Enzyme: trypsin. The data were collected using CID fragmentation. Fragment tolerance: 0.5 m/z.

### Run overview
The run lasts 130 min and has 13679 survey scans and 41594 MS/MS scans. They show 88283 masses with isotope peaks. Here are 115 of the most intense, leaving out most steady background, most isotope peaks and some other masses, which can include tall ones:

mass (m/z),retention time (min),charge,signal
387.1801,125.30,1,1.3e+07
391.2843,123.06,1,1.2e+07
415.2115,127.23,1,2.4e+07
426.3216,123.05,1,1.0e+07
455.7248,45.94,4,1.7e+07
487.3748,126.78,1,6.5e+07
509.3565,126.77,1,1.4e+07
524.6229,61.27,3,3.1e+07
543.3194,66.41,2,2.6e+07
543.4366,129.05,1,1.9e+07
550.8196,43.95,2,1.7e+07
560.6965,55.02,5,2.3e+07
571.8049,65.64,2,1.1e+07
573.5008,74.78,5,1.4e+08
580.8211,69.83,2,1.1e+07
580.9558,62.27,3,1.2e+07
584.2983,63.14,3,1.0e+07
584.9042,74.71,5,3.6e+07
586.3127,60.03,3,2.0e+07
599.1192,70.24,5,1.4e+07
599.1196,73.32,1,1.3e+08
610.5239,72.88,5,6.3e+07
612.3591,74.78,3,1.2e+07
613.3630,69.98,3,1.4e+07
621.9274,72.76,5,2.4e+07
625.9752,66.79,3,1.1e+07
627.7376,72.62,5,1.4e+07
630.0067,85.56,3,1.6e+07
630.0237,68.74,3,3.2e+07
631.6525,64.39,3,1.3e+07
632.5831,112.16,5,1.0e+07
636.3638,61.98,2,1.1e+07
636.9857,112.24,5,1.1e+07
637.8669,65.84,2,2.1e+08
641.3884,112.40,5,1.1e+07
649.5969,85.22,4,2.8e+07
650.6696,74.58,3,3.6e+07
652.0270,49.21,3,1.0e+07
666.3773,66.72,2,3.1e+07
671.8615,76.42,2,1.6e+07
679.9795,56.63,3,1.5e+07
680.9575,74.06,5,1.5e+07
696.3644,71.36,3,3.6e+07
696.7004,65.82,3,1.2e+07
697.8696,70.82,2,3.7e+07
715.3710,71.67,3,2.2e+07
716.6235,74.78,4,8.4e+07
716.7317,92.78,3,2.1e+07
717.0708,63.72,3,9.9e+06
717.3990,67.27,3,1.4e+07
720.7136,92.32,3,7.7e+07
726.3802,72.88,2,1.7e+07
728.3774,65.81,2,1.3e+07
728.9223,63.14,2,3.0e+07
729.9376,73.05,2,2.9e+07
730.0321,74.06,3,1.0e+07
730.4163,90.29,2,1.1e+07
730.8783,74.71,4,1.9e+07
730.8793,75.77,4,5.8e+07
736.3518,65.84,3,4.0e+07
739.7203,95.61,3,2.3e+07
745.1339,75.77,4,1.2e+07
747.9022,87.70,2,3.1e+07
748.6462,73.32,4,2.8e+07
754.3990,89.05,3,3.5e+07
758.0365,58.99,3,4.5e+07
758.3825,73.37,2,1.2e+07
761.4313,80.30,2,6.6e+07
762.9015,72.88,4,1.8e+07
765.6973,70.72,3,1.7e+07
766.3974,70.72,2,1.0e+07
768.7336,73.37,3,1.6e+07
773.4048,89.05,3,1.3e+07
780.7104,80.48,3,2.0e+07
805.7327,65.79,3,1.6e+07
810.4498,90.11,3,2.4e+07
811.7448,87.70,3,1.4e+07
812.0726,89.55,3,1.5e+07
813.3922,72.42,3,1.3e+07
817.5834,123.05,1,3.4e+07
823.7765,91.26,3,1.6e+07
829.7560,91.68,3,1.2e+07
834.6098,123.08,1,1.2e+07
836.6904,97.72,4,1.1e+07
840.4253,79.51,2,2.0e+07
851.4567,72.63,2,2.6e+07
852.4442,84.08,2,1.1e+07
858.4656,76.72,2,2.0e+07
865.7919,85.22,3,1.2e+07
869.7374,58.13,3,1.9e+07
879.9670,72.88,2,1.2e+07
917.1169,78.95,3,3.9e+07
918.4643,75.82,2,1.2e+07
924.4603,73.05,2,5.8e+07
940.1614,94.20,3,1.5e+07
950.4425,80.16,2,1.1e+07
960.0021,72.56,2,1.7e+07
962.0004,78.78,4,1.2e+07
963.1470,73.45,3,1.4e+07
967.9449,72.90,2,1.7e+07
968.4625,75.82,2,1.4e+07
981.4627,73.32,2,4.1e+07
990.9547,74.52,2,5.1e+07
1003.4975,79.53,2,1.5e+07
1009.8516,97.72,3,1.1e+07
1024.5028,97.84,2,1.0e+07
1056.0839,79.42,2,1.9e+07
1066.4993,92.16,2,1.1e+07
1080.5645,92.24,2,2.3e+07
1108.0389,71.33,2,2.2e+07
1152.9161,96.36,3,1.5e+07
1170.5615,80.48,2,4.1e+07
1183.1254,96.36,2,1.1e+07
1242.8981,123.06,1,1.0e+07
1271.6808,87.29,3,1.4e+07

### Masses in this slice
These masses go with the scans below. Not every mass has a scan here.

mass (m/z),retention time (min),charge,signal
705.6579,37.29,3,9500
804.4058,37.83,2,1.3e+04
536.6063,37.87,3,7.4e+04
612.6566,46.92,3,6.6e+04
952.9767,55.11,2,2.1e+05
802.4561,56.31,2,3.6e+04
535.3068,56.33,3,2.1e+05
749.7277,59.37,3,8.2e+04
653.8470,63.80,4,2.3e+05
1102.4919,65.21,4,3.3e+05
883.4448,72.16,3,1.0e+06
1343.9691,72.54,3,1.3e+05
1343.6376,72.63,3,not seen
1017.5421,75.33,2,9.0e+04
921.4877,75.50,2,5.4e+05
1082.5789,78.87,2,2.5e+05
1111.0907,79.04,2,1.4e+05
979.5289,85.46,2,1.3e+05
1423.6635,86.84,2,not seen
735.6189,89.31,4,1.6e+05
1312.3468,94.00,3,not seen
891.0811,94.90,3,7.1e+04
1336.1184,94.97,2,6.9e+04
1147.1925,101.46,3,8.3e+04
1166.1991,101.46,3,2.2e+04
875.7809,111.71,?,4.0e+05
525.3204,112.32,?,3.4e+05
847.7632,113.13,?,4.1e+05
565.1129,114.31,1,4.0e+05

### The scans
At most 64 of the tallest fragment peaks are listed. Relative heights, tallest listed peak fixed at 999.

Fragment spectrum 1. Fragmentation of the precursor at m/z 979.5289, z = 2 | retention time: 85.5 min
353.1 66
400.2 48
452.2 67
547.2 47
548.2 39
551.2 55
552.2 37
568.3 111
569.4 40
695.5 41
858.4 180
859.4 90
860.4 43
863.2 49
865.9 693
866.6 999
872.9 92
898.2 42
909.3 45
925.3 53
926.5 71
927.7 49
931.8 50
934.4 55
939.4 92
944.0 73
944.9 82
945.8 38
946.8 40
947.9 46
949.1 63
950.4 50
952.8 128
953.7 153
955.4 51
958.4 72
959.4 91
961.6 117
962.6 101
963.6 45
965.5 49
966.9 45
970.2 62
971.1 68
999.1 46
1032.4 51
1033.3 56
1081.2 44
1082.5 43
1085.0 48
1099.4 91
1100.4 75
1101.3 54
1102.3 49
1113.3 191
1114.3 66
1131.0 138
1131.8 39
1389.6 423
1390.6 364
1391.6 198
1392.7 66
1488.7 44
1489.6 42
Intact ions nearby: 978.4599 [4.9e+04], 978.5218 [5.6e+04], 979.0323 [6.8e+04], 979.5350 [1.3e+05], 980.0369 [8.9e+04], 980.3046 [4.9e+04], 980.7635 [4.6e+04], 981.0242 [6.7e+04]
Possible sequences: unassigned

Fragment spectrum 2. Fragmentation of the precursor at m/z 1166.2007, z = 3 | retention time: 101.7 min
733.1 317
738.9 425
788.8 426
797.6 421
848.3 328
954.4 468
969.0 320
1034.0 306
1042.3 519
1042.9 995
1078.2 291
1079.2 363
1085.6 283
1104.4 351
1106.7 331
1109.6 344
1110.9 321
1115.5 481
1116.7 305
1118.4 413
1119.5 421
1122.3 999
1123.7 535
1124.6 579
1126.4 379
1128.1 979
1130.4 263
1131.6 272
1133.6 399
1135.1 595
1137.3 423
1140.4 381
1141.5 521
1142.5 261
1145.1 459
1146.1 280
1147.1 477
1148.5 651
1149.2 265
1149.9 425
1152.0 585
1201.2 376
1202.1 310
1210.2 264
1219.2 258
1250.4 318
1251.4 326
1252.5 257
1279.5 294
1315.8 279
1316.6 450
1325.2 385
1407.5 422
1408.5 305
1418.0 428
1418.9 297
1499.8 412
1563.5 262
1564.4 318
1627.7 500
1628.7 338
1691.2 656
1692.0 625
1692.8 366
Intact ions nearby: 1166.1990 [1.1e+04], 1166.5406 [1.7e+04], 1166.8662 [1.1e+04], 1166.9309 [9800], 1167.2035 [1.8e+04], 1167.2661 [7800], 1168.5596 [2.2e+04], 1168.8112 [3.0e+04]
Possible sequences: unknown

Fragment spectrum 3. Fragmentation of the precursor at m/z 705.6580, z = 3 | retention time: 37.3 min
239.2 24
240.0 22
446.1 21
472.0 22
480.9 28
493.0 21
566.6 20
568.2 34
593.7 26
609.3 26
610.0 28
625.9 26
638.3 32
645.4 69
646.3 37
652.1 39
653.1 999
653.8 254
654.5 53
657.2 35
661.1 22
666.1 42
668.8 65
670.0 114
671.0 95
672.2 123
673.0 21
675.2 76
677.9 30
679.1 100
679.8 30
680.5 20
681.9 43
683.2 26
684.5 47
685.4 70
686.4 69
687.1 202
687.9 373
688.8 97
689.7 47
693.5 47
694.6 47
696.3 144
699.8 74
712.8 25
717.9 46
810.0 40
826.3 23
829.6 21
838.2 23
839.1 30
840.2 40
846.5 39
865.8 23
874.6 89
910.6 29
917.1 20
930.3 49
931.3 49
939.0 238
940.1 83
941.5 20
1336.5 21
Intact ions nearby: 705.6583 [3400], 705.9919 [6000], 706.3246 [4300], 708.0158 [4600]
Possible sequences:
#1 THEAEIVEGENH(+57.02)TYC(+57.02)IR (prob. 0.20)
#2 THEAEIVE(+57.02)GENHTYC(+57.02)IR (prob. 0.05)
#3 THEAEIVEGE(+57.02)NHTYC(+57.02)IR (prob. 0.05)
The site of the modification is ambiguous.
What each peak is (best match):
b2	239.2
b5	568.2
y16^3+	672.2
y11^2+	717.9
y13^2+	839.1
y14^2+	874.6
y15^2+	939.0

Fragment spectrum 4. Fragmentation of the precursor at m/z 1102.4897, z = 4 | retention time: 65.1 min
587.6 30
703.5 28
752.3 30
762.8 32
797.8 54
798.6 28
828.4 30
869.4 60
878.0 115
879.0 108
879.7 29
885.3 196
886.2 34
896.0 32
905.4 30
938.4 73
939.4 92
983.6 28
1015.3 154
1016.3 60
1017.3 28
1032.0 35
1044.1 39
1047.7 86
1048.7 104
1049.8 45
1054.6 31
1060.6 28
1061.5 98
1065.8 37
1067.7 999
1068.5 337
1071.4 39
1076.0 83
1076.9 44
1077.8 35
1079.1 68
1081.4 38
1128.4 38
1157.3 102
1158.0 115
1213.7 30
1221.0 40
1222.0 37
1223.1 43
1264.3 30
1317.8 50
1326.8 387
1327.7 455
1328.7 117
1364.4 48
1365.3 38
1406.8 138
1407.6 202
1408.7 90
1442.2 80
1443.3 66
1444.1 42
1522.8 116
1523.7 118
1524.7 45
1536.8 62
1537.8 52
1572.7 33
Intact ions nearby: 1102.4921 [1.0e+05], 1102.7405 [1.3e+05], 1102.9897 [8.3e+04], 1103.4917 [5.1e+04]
Possible sequences:
#1 AYHPQC(+57.02)FTC(+57.02)VVC(+57.02)AC(+57.02)PLEGTSFIVDQANQPHC(+57.02)VPDYHK picked at isotope +1 (prob. 0.80)
#2 AYHPQ(+0.98)C(+57.02)FTC(+57.02)VVC(+57.02)AC(+57.02)PLEGTSFIVDQANQPHC(+57.02)VPDYHK (prob. 0.10)
The 1 Da shift has two readings: isotope or deamidation.
What each peak is (best match):
b14^2+	878.0
y26^3+	1015.3
b17^2+	1047.7
b18^2+	1076.0
y20^2+	1157.3
y23^2+	1326.8
y24^2+	1406.8
y25^2+	1442.2

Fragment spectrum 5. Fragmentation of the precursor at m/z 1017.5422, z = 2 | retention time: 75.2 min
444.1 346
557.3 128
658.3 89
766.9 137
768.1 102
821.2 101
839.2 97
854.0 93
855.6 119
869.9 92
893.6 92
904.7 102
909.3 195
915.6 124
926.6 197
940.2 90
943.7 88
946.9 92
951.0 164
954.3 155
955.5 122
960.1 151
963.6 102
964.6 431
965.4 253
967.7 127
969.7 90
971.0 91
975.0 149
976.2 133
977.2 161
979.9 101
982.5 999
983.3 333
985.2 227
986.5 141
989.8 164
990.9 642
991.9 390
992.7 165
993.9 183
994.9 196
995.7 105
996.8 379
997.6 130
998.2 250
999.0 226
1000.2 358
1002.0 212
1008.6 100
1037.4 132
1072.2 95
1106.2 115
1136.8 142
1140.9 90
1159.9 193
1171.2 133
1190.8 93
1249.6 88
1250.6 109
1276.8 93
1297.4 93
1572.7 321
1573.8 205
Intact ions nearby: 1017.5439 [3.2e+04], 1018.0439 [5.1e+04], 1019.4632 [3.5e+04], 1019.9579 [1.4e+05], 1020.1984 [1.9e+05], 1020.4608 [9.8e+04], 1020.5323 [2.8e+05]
Possible sequences:
#1 (+57.02)-LALETTVLVESYTLPDGR (prob. 0.35)
What each peak is:
y4	444.1
y5	557.3
y6	658.3
y7	821.2
parent-H2O^2+	1008.6
y9	1037.4
y11	1249.6

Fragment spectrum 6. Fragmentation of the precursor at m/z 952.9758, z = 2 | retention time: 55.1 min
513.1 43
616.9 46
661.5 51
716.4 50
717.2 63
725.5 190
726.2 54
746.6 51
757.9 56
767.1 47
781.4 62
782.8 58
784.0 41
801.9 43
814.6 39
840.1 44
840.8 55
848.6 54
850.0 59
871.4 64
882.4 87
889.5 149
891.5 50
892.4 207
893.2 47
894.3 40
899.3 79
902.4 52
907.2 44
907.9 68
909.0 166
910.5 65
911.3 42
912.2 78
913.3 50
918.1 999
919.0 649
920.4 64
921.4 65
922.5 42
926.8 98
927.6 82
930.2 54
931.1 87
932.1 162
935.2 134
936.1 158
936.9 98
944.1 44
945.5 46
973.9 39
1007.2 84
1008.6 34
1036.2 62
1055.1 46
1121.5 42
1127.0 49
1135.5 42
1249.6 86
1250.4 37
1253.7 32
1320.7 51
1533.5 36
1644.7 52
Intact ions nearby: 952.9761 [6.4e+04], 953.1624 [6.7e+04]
Possible sequences:
#1 (+57.02)-GLIDEANQDFTNRINK (prob. 0.35)
What each peak is:
y12^2+	725.5
y13^2+	782.8
y7	892.4
y7 M+1	893.2
y8	1007.2
y9	1135.5
y10	1249.6
y11	1320.7
b14	1644.7

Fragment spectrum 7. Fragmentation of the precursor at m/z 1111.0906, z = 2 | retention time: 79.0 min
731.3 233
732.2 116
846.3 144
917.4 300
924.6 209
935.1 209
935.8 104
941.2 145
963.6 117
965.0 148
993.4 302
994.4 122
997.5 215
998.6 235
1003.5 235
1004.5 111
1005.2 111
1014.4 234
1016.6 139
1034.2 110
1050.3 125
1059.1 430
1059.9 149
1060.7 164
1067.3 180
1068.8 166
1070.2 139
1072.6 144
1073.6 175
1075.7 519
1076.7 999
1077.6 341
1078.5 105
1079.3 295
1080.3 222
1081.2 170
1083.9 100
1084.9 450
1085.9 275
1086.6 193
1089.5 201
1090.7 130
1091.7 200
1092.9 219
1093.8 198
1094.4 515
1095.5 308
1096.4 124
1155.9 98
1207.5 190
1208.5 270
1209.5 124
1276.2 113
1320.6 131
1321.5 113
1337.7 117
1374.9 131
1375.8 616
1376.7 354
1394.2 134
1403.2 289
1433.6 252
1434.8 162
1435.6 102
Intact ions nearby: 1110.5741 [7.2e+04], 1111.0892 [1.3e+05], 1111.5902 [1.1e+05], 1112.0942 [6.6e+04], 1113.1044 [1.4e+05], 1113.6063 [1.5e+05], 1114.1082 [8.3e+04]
Possible sequences: no peptide assigned

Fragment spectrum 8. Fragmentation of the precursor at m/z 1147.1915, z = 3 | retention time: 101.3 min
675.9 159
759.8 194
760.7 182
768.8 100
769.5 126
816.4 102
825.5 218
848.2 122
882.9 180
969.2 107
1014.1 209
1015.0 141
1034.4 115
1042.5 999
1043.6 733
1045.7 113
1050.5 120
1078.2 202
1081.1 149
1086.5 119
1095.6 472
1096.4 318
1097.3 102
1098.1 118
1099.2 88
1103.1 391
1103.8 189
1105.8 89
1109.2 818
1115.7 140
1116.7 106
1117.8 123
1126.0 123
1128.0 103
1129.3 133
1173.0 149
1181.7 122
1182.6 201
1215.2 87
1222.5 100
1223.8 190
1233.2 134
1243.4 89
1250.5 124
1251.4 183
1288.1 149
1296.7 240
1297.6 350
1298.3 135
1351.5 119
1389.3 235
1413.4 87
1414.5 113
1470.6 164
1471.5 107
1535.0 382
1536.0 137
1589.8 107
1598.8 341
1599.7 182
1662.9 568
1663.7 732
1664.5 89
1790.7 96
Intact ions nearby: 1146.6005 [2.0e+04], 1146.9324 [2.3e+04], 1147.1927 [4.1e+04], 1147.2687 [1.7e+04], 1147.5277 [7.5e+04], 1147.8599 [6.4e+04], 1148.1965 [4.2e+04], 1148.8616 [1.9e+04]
Possible sequences:
#1 AEERPTFDYLQSVLDDFYTATEGQYQQQP (prob. 0.99)
What each peak is:
b11^2+	675.9
b13^2+	768.8
b14^2+	825.5
y7	848.2
b15^2+	882.9
b17^2+	1014.1
b18-H2O^2+	1086.5
b18^2+	1095.6
b20^2+	1181.7
b10	1222.5
y11	1250.5
b22^2+	1296.7
b24^2+	1389.3
b25^2+	1470.6
b26^2+	1535.0
b27-H2O^2+	1589.8
b27^2+	1598.8
b28^2+	1662.9
y15	1790.7

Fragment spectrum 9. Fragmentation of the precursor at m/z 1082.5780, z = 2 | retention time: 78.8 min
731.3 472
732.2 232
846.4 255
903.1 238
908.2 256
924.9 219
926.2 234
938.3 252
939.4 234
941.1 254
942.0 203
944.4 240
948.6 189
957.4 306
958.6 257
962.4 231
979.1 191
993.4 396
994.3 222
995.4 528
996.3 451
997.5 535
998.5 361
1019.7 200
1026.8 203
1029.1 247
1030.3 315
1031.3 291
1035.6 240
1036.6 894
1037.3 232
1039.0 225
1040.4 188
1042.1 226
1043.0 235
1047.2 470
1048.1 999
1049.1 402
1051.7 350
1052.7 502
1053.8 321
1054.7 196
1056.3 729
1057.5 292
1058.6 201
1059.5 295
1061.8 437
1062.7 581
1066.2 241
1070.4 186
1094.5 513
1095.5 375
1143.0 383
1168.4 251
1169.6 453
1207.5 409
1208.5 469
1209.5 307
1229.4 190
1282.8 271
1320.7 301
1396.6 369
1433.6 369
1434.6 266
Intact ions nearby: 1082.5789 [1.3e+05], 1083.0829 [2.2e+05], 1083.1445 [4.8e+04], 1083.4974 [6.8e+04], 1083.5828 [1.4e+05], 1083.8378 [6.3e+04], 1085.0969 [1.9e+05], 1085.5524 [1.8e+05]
Possible sequences:
#1 GILSGTSDLLLTFDEAEVRK (prob. 0.99)
What each peak is:
y6 or b8	731.3
y7	846.4
y17^2+	941.1
b10	957.4
y8	993.4
y8 M+1	994.3
y18^2+	997.5
b11	1070.4
y9	1094.5
y9 M+1	1095.5
y10	1207.5
y11	1320.7
y12 or b14	1433.6

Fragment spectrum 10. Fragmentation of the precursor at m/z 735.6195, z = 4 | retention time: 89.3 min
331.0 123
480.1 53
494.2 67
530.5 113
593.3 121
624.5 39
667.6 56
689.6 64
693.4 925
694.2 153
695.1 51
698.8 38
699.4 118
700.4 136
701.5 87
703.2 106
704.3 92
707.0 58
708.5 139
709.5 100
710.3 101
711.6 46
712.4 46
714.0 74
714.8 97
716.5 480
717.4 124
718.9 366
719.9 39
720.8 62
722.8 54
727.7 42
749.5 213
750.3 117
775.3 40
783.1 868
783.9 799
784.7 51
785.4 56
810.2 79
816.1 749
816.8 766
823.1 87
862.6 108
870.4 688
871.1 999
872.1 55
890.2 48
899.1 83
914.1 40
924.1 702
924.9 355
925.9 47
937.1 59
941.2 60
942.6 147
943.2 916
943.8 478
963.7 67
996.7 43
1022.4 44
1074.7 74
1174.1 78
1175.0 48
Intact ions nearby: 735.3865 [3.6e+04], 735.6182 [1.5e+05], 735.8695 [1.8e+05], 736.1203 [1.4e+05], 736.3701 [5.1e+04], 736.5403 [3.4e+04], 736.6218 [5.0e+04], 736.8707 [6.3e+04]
Possible sequences:
#1 IGC(+57.02)YVTVFQNISNLRDVFYREMSK (prob. 0.95)
What each peak is:
b3	331.0
y8^2+	530.5
b5	593.3
y17^3+	716.5
b7-H2O	775.3
y19^3+	783.1
y20^3+ or b20^3+	816.1
y13^2+	823.1
y21^3+ or y14-H2O^2+	870.4
y22^3+	924.1
b16^2+	941.2
y19^2+	1174.1

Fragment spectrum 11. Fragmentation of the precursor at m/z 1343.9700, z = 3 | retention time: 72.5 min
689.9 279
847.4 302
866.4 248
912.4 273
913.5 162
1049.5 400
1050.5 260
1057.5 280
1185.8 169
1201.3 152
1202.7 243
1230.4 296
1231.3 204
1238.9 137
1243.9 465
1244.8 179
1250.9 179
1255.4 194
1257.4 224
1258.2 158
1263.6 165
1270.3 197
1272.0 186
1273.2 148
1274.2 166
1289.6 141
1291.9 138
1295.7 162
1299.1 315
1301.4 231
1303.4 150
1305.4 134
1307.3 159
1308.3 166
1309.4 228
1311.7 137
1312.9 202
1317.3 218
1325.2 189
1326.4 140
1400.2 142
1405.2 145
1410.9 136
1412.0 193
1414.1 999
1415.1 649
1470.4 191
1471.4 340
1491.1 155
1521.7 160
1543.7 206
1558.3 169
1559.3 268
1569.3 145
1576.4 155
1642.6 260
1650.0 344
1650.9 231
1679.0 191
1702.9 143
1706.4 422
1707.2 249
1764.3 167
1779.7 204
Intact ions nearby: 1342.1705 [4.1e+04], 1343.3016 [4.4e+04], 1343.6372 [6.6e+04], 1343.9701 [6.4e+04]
Possible sequences:
#1 FILQDLGSDVIPEDDEERGELYDDVDHPAAVSSPQ(+0.98)R picked at isotope +2 (prob. 0.40)
What each peak is:
y22^2+	1243.9
y23^2+	1301.4
b23^2+	1325.2
y25^2+	1414.1
b27^2+	1558.3
b29^2+	1642.6
y30^2+	1650.0
y31^2+	1706.4
y32^2+	1764.3

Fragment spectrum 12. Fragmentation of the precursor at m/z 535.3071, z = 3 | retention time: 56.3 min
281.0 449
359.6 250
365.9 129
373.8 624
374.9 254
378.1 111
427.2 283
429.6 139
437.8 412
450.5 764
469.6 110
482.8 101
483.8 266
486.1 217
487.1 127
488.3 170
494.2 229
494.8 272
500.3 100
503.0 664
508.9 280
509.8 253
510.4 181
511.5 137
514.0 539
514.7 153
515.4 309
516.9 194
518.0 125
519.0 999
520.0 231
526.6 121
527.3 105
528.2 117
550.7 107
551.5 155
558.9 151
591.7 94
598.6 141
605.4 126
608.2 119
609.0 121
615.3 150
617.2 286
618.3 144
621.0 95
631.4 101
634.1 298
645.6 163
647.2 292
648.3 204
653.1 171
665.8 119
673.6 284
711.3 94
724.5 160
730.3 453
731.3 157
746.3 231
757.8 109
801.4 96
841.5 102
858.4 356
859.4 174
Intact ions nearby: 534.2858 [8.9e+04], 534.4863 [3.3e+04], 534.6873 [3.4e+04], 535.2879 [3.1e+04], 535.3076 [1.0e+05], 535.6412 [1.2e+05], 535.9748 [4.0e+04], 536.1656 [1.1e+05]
Possible sequences:
#1 KQLNYVQLEIDIK (prob. 0.99)
What each peak is:
y6^2+	365.9
b6^2+	373.8
b7^2+	437.8
b8^2+	494.2
b9^2+	558.9
b10^2+	615.3
y5	617.2
y5 M+1	618.3
b5	647.2
y6	730.3
y6 M+1	731.3
b6	746.3
y7	858.4
y7 M+1	859.4

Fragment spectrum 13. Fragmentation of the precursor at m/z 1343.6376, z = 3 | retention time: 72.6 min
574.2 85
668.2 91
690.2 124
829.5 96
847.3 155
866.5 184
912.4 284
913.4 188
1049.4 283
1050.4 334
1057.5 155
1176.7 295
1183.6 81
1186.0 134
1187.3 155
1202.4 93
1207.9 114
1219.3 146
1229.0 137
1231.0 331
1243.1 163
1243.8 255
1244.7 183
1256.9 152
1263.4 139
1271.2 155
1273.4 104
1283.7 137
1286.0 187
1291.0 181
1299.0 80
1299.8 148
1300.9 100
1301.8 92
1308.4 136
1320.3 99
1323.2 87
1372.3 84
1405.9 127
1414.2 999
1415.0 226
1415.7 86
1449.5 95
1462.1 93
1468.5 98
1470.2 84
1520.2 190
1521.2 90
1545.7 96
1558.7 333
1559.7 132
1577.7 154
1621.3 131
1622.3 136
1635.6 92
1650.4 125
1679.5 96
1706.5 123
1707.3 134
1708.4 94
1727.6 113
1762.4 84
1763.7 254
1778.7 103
Possible sequences:
#1 FILQDLGSDVIPEDDEERGELYDDVDHPAAVSSPQ(+0.98)R picked at isotope +1 (prob. 0.90)
What each peak is:
y10	1050.4
y19^2+	1057.5
b11-H2O	1183.6
y21^2+ or b21^2+	1186.0
y22^2+	1243.8
y25^2+	1414.2
y27^2+	1520.2
b27^2+	1558.7
y28^2+	1577.7
y29^2+	1621.3
y31^2+	1706.5
b31^2+	1727.6
y32^2+	1763.7

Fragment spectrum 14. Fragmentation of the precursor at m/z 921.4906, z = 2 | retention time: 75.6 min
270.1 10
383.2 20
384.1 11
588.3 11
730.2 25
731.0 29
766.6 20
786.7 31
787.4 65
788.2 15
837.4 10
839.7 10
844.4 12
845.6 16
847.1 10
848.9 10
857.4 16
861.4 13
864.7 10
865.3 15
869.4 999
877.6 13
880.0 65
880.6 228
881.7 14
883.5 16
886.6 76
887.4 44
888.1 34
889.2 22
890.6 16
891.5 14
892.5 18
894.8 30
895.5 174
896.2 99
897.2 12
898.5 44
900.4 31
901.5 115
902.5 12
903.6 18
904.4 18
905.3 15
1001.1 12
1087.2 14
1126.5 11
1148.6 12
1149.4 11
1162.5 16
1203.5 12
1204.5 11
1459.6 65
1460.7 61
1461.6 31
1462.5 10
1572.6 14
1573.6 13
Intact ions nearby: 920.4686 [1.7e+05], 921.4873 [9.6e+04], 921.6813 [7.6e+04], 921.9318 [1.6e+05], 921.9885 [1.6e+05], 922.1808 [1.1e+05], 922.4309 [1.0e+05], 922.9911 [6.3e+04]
Possible sequences:
#1 (+57.02)-LVLPSGMEELQAQLEK (prob. 0.35)
What each peak is:
b3	383.2
y13^2+	730.2
y14^2+	786.7
y13	1459.6
y13 M+1	1460.7

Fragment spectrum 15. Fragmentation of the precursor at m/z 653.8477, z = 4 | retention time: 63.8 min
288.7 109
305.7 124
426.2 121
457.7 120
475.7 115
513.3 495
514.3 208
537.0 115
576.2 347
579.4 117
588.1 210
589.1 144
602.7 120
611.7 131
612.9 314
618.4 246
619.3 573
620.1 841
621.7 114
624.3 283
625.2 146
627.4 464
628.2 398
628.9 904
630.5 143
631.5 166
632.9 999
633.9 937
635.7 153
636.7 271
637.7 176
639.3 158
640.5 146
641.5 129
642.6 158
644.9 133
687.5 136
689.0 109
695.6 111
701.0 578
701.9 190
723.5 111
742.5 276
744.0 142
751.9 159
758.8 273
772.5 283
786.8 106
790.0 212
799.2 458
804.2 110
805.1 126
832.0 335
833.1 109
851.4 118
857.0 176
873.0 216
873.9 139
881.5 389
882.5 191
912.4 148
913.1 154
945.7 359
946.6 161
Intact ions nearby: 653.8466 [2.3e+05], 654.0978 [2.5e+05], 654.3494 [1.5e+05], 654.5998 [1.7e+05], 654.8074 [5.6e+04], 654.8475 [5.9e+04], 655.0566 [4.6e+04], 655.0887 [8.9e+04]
Possible sequences:
#1 RSGLVPIQVC(+57.02)EMLSKPSIFHDAK (prob. 0.99)
What each peak is:
b6^2+	305.7
b8^2+	426.2
b5	513.3
b5 M+1	514.3
b11^2+	620.1
y12^2+	687.5
y18^3+	701.0
b7	723.5
b13^2+	742.5
y13^2+	751.9
b21^3+	799.2
y14^2+	832.0
b8	851.4
y15^2+	881.5
y16^2+	945.7

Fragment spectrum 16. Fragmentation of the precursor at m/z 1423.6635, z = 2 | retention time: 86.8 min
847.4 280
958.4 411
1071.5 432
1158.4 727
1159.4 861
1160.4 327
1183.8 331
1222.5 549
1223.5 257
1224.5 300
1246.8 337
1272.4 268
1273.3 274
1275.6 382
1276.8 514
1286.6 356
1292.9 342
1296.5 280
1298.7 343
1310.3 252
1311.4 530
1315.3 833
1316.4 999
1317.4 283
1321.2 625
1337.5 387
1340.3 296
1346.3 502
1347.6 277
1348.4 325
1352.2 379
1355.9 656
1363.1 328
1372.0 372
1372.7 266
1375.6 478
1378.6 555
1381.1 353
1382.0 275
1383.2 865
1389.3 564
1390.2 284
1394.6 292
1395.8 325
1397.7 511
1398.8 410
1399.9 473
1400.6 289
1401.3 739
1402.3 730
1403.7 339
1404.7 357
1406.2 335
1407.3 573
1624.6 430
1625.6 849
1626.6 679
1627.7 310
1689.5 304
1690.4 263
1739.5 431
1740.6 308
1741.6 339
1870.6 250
Possible sequences:
#1 LELADYLC(+57.02)EDPQQLSLEDTFSTMK (prob. 0.90)
What each peak is:
y8	958.4
y9	1071.5
y10	1158.4
b10	1222.5
b10 M+1	1223.5
y12	1399.9
y14	1624.6

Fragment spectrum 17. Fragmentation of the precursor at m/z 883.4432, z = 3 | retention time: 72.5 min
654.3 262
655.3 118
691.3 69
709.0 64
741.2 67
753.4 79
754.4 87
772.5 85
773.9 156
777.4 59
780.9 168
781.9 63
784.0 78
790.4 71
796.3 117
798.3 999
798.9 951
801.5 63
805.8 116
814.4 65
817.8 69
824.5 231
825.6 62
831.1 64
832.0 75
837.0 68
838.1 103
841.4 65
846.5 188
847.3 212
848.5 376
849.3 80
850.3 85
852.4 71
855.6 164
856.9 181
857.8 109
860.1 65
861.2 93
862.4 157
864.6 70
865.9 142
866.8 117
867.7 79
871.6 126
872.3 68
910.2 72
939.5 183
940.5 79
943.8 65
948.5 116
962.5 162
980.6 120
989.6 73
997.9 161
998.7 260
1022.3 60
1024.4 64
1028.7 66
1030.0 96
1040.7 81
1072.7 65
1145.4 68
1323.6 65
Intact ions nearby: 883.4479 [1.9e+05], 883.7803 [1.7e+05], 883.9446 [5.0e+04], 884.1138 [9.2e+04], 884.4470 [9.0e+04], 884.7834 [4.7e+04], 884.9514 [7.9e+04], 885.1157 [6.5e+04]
Possible sequences:
#1 (+57.02)-TFSHELSDFGLESTTGEVPVVAIR (prob. 0.25)
#2 TFSH(+57.02)ELSDFGLESTTGEVPVVAIR (prob. 0.10)
The site of the modification is ambiguous.
What each peak is (best match):
y6	654.3
y6 M+1	655.3
y7	753.4
b13^2+ or b6-H2O	754.4
b6	772.5
y16^2+	838.1
b7-H2O	841.4
b15-H2O^2+	846.5
b15^2+	855.6
y8-H2O	864.6
y9	939.5
y9 M+1	940.5
b17^2+	948.5
b18^2+	997.9
y10	1040.7

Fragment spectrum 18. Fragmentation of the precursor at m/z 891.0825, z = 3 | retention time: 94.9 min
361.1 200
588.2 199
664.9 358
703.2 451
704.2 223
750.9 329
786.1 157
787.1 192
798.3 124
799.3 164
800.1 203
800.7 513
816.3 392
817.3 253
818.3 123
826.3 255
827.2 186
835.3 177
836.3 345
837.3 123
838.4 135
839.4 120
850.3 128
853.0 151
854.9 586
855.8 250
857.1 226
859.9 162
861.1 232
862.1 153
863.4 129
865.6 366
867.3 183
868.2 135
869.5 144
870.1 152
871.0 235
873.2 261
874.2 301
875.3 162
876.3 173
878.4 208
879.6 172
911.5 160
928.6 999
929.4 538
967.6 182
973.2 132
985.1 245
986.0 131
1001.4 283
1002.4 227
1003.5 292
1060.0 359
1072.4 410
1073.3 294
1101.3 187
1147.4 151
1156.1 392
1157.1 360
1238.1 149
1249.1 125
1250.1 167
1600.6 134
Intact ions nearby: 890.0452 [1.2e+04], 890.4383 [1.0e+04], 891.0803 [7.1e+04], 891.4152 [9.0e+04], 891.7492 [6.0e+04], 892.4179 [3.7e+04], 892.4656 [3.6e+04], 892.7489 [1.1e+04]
Possible sequences: no reliable match

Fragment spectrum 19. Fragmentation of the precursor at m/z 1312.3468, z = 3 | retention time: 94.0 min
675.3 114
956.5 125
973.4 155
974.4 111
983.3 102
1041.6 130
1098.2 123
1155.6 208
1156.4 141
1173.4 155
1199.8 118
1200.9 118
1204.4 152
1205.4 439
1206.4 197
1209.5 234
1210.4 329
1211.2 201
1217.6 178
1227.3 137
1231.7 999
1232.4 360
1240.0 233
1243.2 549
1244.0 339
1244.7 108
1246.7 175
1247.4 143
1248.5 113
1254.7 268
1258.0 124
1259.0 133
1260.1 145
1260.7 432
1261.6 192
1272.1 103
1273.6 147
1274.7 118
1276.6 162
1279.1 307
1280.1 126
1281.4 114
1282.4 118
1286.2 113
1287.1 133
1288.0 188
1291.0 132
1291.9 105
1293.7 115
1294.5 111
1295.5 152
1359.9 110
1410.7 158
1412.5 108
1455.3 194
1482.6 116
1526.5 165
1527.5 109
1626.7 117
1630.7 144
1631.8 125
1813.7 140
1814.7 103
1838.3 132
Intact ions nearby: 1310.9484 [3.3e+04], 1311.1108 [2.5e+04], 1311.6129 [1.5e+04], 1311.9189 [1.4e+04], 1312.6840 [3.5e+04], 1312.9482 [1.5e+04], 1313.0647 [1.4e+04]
Possible sequences:
#1 STLLATIQEHGYPTINLGIVGDNPDDLLNALNEGISR picked at isotope +1 (prob. 0.35)
What each peak is:
y6	675.3
y18^2+ or y9-NH3	956.5
y9	973.4
y9 M+1	974.4
y20^2+	1041.6
y21^2+	1098.2
y11	1199.8
b31^2+	1630.7

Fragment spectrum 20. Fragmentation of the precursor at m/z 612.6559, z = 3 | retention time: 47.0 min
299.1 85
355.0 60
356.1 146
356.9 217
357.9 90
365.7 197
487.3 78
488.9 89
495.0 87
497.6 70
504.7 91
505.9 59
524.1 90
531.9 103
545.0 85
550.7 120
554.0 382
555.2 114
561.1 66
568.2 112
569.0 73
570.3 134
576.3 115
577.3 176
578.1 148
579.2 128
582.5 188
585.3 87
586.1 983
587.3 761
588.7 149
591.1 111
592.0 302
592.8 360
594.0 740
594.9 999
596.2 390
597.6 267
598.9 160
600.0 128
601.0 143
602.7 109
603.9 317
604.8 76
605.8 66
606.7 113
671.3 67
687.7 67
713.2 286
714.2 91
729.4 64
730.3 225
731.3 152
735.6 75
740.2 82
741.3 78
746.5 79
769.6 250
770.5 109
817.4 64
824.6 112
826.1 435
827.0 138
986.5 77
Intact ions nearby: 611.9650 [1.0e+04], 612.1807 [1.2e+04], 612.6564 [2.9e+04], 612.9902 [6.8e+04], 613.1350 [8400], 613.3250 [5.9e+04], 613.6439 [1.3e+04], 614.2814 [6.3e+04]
Possible sequences:
#1 (+57.02)-GALIHNVSKEPGGWWK (prob. 0.35)
What each peak is:
b3	299.1
y6^2+	365.7
b10^2+	554.0
y4	576.3
b11^2+	602.7
parent-H2O^3+	606.7
y12^2+ or y6-NH3	713.2
y6	730.3
y13^2+	769.6
y14^2+	826.1

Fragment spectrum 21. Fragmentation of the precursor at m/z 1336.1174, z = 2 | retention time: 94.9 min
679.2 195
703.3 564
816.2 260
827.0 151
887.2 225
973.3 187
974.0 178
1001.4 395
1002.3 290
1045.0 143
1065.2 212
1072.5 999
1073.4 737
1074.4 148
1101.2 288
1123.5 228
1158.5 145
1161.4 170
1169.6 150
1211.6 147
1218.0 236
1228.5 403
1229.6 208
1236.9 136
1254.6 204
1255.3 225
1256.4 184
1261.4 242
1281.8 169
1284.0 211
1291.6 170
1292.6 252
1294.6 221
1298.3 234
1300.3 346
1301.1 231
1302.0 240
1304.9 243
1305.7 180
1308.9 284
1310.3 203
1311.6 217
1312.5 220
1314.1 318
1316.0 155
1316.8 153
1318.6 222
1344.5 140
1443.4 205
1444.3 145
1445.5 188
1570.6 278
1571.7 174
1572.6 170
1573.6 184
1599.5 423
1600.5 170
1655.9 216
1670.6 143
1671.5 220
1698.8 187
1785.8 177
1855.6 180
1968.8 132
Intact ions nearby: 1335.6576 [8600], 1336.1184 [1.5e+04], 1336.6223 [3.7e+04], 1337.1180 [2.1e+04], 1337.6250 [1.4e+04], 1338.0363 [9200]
Possible sequences:
#1 (+57.02)-IYDDDFFQNLDGVANALDNIDAR (prob. 0.40)
What each peak is:
b5	679.2
y6	703.3
y7	816.2
y8	887.2
b7	973.3
y9	1001.4
y9 M+1	1002.3
y10	1072.5
y10 M+1	1073.4
b8	1101.2
y21^2+	1169.6
y12	1228.5
y12 M+1	1229.6
b10-NH3	1311.6
b10-NH3 M+1	1312.5
b11	1443.4
b11 M+1	1444.3
y15	1570.6
y15 M+1	1571.7
b13	1599.5
b13 M+1	1600.5
b14	1670.6
y16	1698.8
b16	1855.6
b17	1968.8

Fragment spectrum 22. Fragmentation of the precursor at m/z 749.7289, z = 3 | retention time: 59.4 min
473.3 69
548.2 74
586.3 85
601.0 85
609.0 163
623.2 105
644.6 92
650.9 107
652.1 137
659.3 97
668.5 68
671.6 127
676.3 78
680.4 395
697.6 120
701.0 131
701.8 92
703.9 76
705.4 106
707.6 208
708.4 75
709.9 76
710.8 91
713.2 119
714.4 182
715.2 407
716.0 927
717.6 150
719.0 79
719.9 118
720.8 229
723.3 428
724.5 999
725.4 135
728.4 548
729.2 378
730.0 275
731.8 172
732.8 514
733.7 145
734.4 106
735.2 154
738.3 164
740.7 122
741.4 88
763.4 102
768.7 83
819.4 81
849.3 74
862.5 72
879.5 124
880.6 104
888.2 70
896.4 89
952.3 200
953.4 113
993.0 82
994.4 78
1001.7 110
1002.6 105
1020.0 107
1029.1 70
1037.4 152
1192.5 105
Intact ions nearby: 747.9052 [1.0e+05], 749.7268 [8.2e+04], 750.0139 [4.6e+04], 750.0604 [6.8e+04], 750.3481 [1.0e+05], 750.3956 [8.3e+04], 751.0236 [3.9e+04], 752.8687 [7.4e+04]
Possible sequences:
#1 LNRLNSVVGEYANAC(+57.02)LQVAR (prob. 0.99)
What each peak is:
y4	473.3
y5	586.3
b11^2+	623.2
y12^2+	676.3
b6-H2O	680.4
b13^2+	716.0
y6-H2O	728.4
y15^2+	819.4
b16^2+	888.2
b8	896.4
b17^2+	952.3
b18^2+ or y18-H2O^2+	1001.7
b19^2+	1037.4

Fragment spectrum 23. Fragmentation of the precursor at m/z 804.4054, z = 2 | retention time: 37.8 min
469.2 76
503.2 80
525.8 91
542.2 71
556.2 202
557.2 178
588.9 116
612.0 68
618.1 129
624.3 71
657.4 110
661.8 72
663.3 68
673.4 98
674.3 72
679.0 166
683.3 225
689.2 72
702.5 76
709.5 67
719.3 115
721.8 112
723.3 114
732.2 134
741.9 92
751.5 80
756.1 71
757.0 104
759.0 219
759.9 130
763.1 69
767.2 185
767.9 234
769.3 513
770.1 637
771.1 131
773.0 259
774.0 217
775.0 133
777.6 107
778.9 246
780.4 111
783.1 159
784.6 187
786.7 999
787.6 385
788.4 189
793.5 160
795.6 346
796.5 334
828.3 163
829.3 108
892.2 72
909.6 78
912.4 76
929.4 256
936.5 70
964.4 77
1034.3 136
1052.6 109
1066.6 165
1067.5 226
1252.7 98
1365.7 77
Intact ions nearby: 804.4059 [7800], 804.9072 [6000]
Possible sequences:
#1 (+57.02)-NALWHTGNTPGQVR (prob. 0.85)
What each peak is:
b4	542.2
y5	556.2
y6	657.4
y12^2+	683.3
b6-NH3	763.1
b6	780.4
parent-H2O^2+	795.6
y8	828.3
y8 M+1	829.3
y9-NH3	912.4
y9	929.4
b9-H2O	1034.3
y12	1365.7

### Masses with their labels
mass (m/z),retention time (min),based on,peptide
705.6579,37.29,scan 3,THEAEIVEGENH(+57.02)TYC(+57.02)IR (only a guess)
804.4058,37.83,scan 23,(+57.02)-NALWHTGNTPGQVR
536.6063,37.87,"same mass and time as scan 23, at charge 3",(+57.02)-NALWHTGNTPGQVR
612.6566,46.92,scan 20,(+57.02)-GALIHNVSKEPGGWWK (only a guess)
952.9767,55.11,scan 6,(+57.02)-GLIDEANQDFTNRINK (only a guess)
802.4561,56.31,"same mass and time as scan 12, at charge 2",KQLNYVQLEIDIK
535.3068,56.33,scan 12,KQLNYVQLEIDIK
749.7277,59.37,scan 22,LNRLNSVVGEYANAC(+57.02)LQVAR
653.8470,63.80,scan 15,RSGLVPIQVC(+57.02)EMLSKPSIFHDAK
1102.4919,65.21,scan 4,AYHPQC(+57.02)FTC(+57.02)VVC(+57.02)AC(+57.02)PLEGTSFIVDQANQPHC(+57.02)VPDYHK picked at isotope +1 (uncertain)
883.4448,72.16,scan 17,(+57.02)-TFSHELSDFGLESTTGEVPVVAIR (only a guess)
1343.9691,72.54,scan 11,FILQDLGSDVIPEDDEERGELYDDVDHPAAVSSPQ(+0.98)R picked at isotope +2 (only a guess)
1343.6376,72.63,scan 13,FILQDLGSDVIPEDDEERGELYDDVDHPAAVSSPQ(+0.98)R picked at isotope +1
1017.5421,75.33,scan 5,(+57.02)-LALETTVLVESYTLPDGR (only a guess)
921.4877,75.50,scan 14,(+57.02)-LVLPSGMEELQAQLEK (only a guess)
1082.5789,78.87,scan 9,GILSGTSDLLLTFDEAEVRK
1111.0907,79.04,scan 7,unlabelled
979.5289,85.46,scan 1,unlabelled
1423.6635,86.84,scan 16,LELADYLC(+57.02)EDPQQLSLEDTFSTMK
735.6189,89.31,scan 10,IGC(+57.02)YVTVFQNISNLRDVFYREMSK
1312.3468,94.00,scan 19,STLLATIQEHGYPTINLGIVGDNPDDLLNALNEGISR picked at isotope +1 (only a guess)
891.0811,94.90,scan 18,unlabelled
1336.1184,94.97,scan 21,(+57.02)-IYDDDFFQNLDGVANALDNIDAR (only a guess)
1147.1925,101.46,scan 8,AEERPTFDYLQSVLDDFYTATEGQYQQQP
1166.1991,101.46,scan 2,unlabelled
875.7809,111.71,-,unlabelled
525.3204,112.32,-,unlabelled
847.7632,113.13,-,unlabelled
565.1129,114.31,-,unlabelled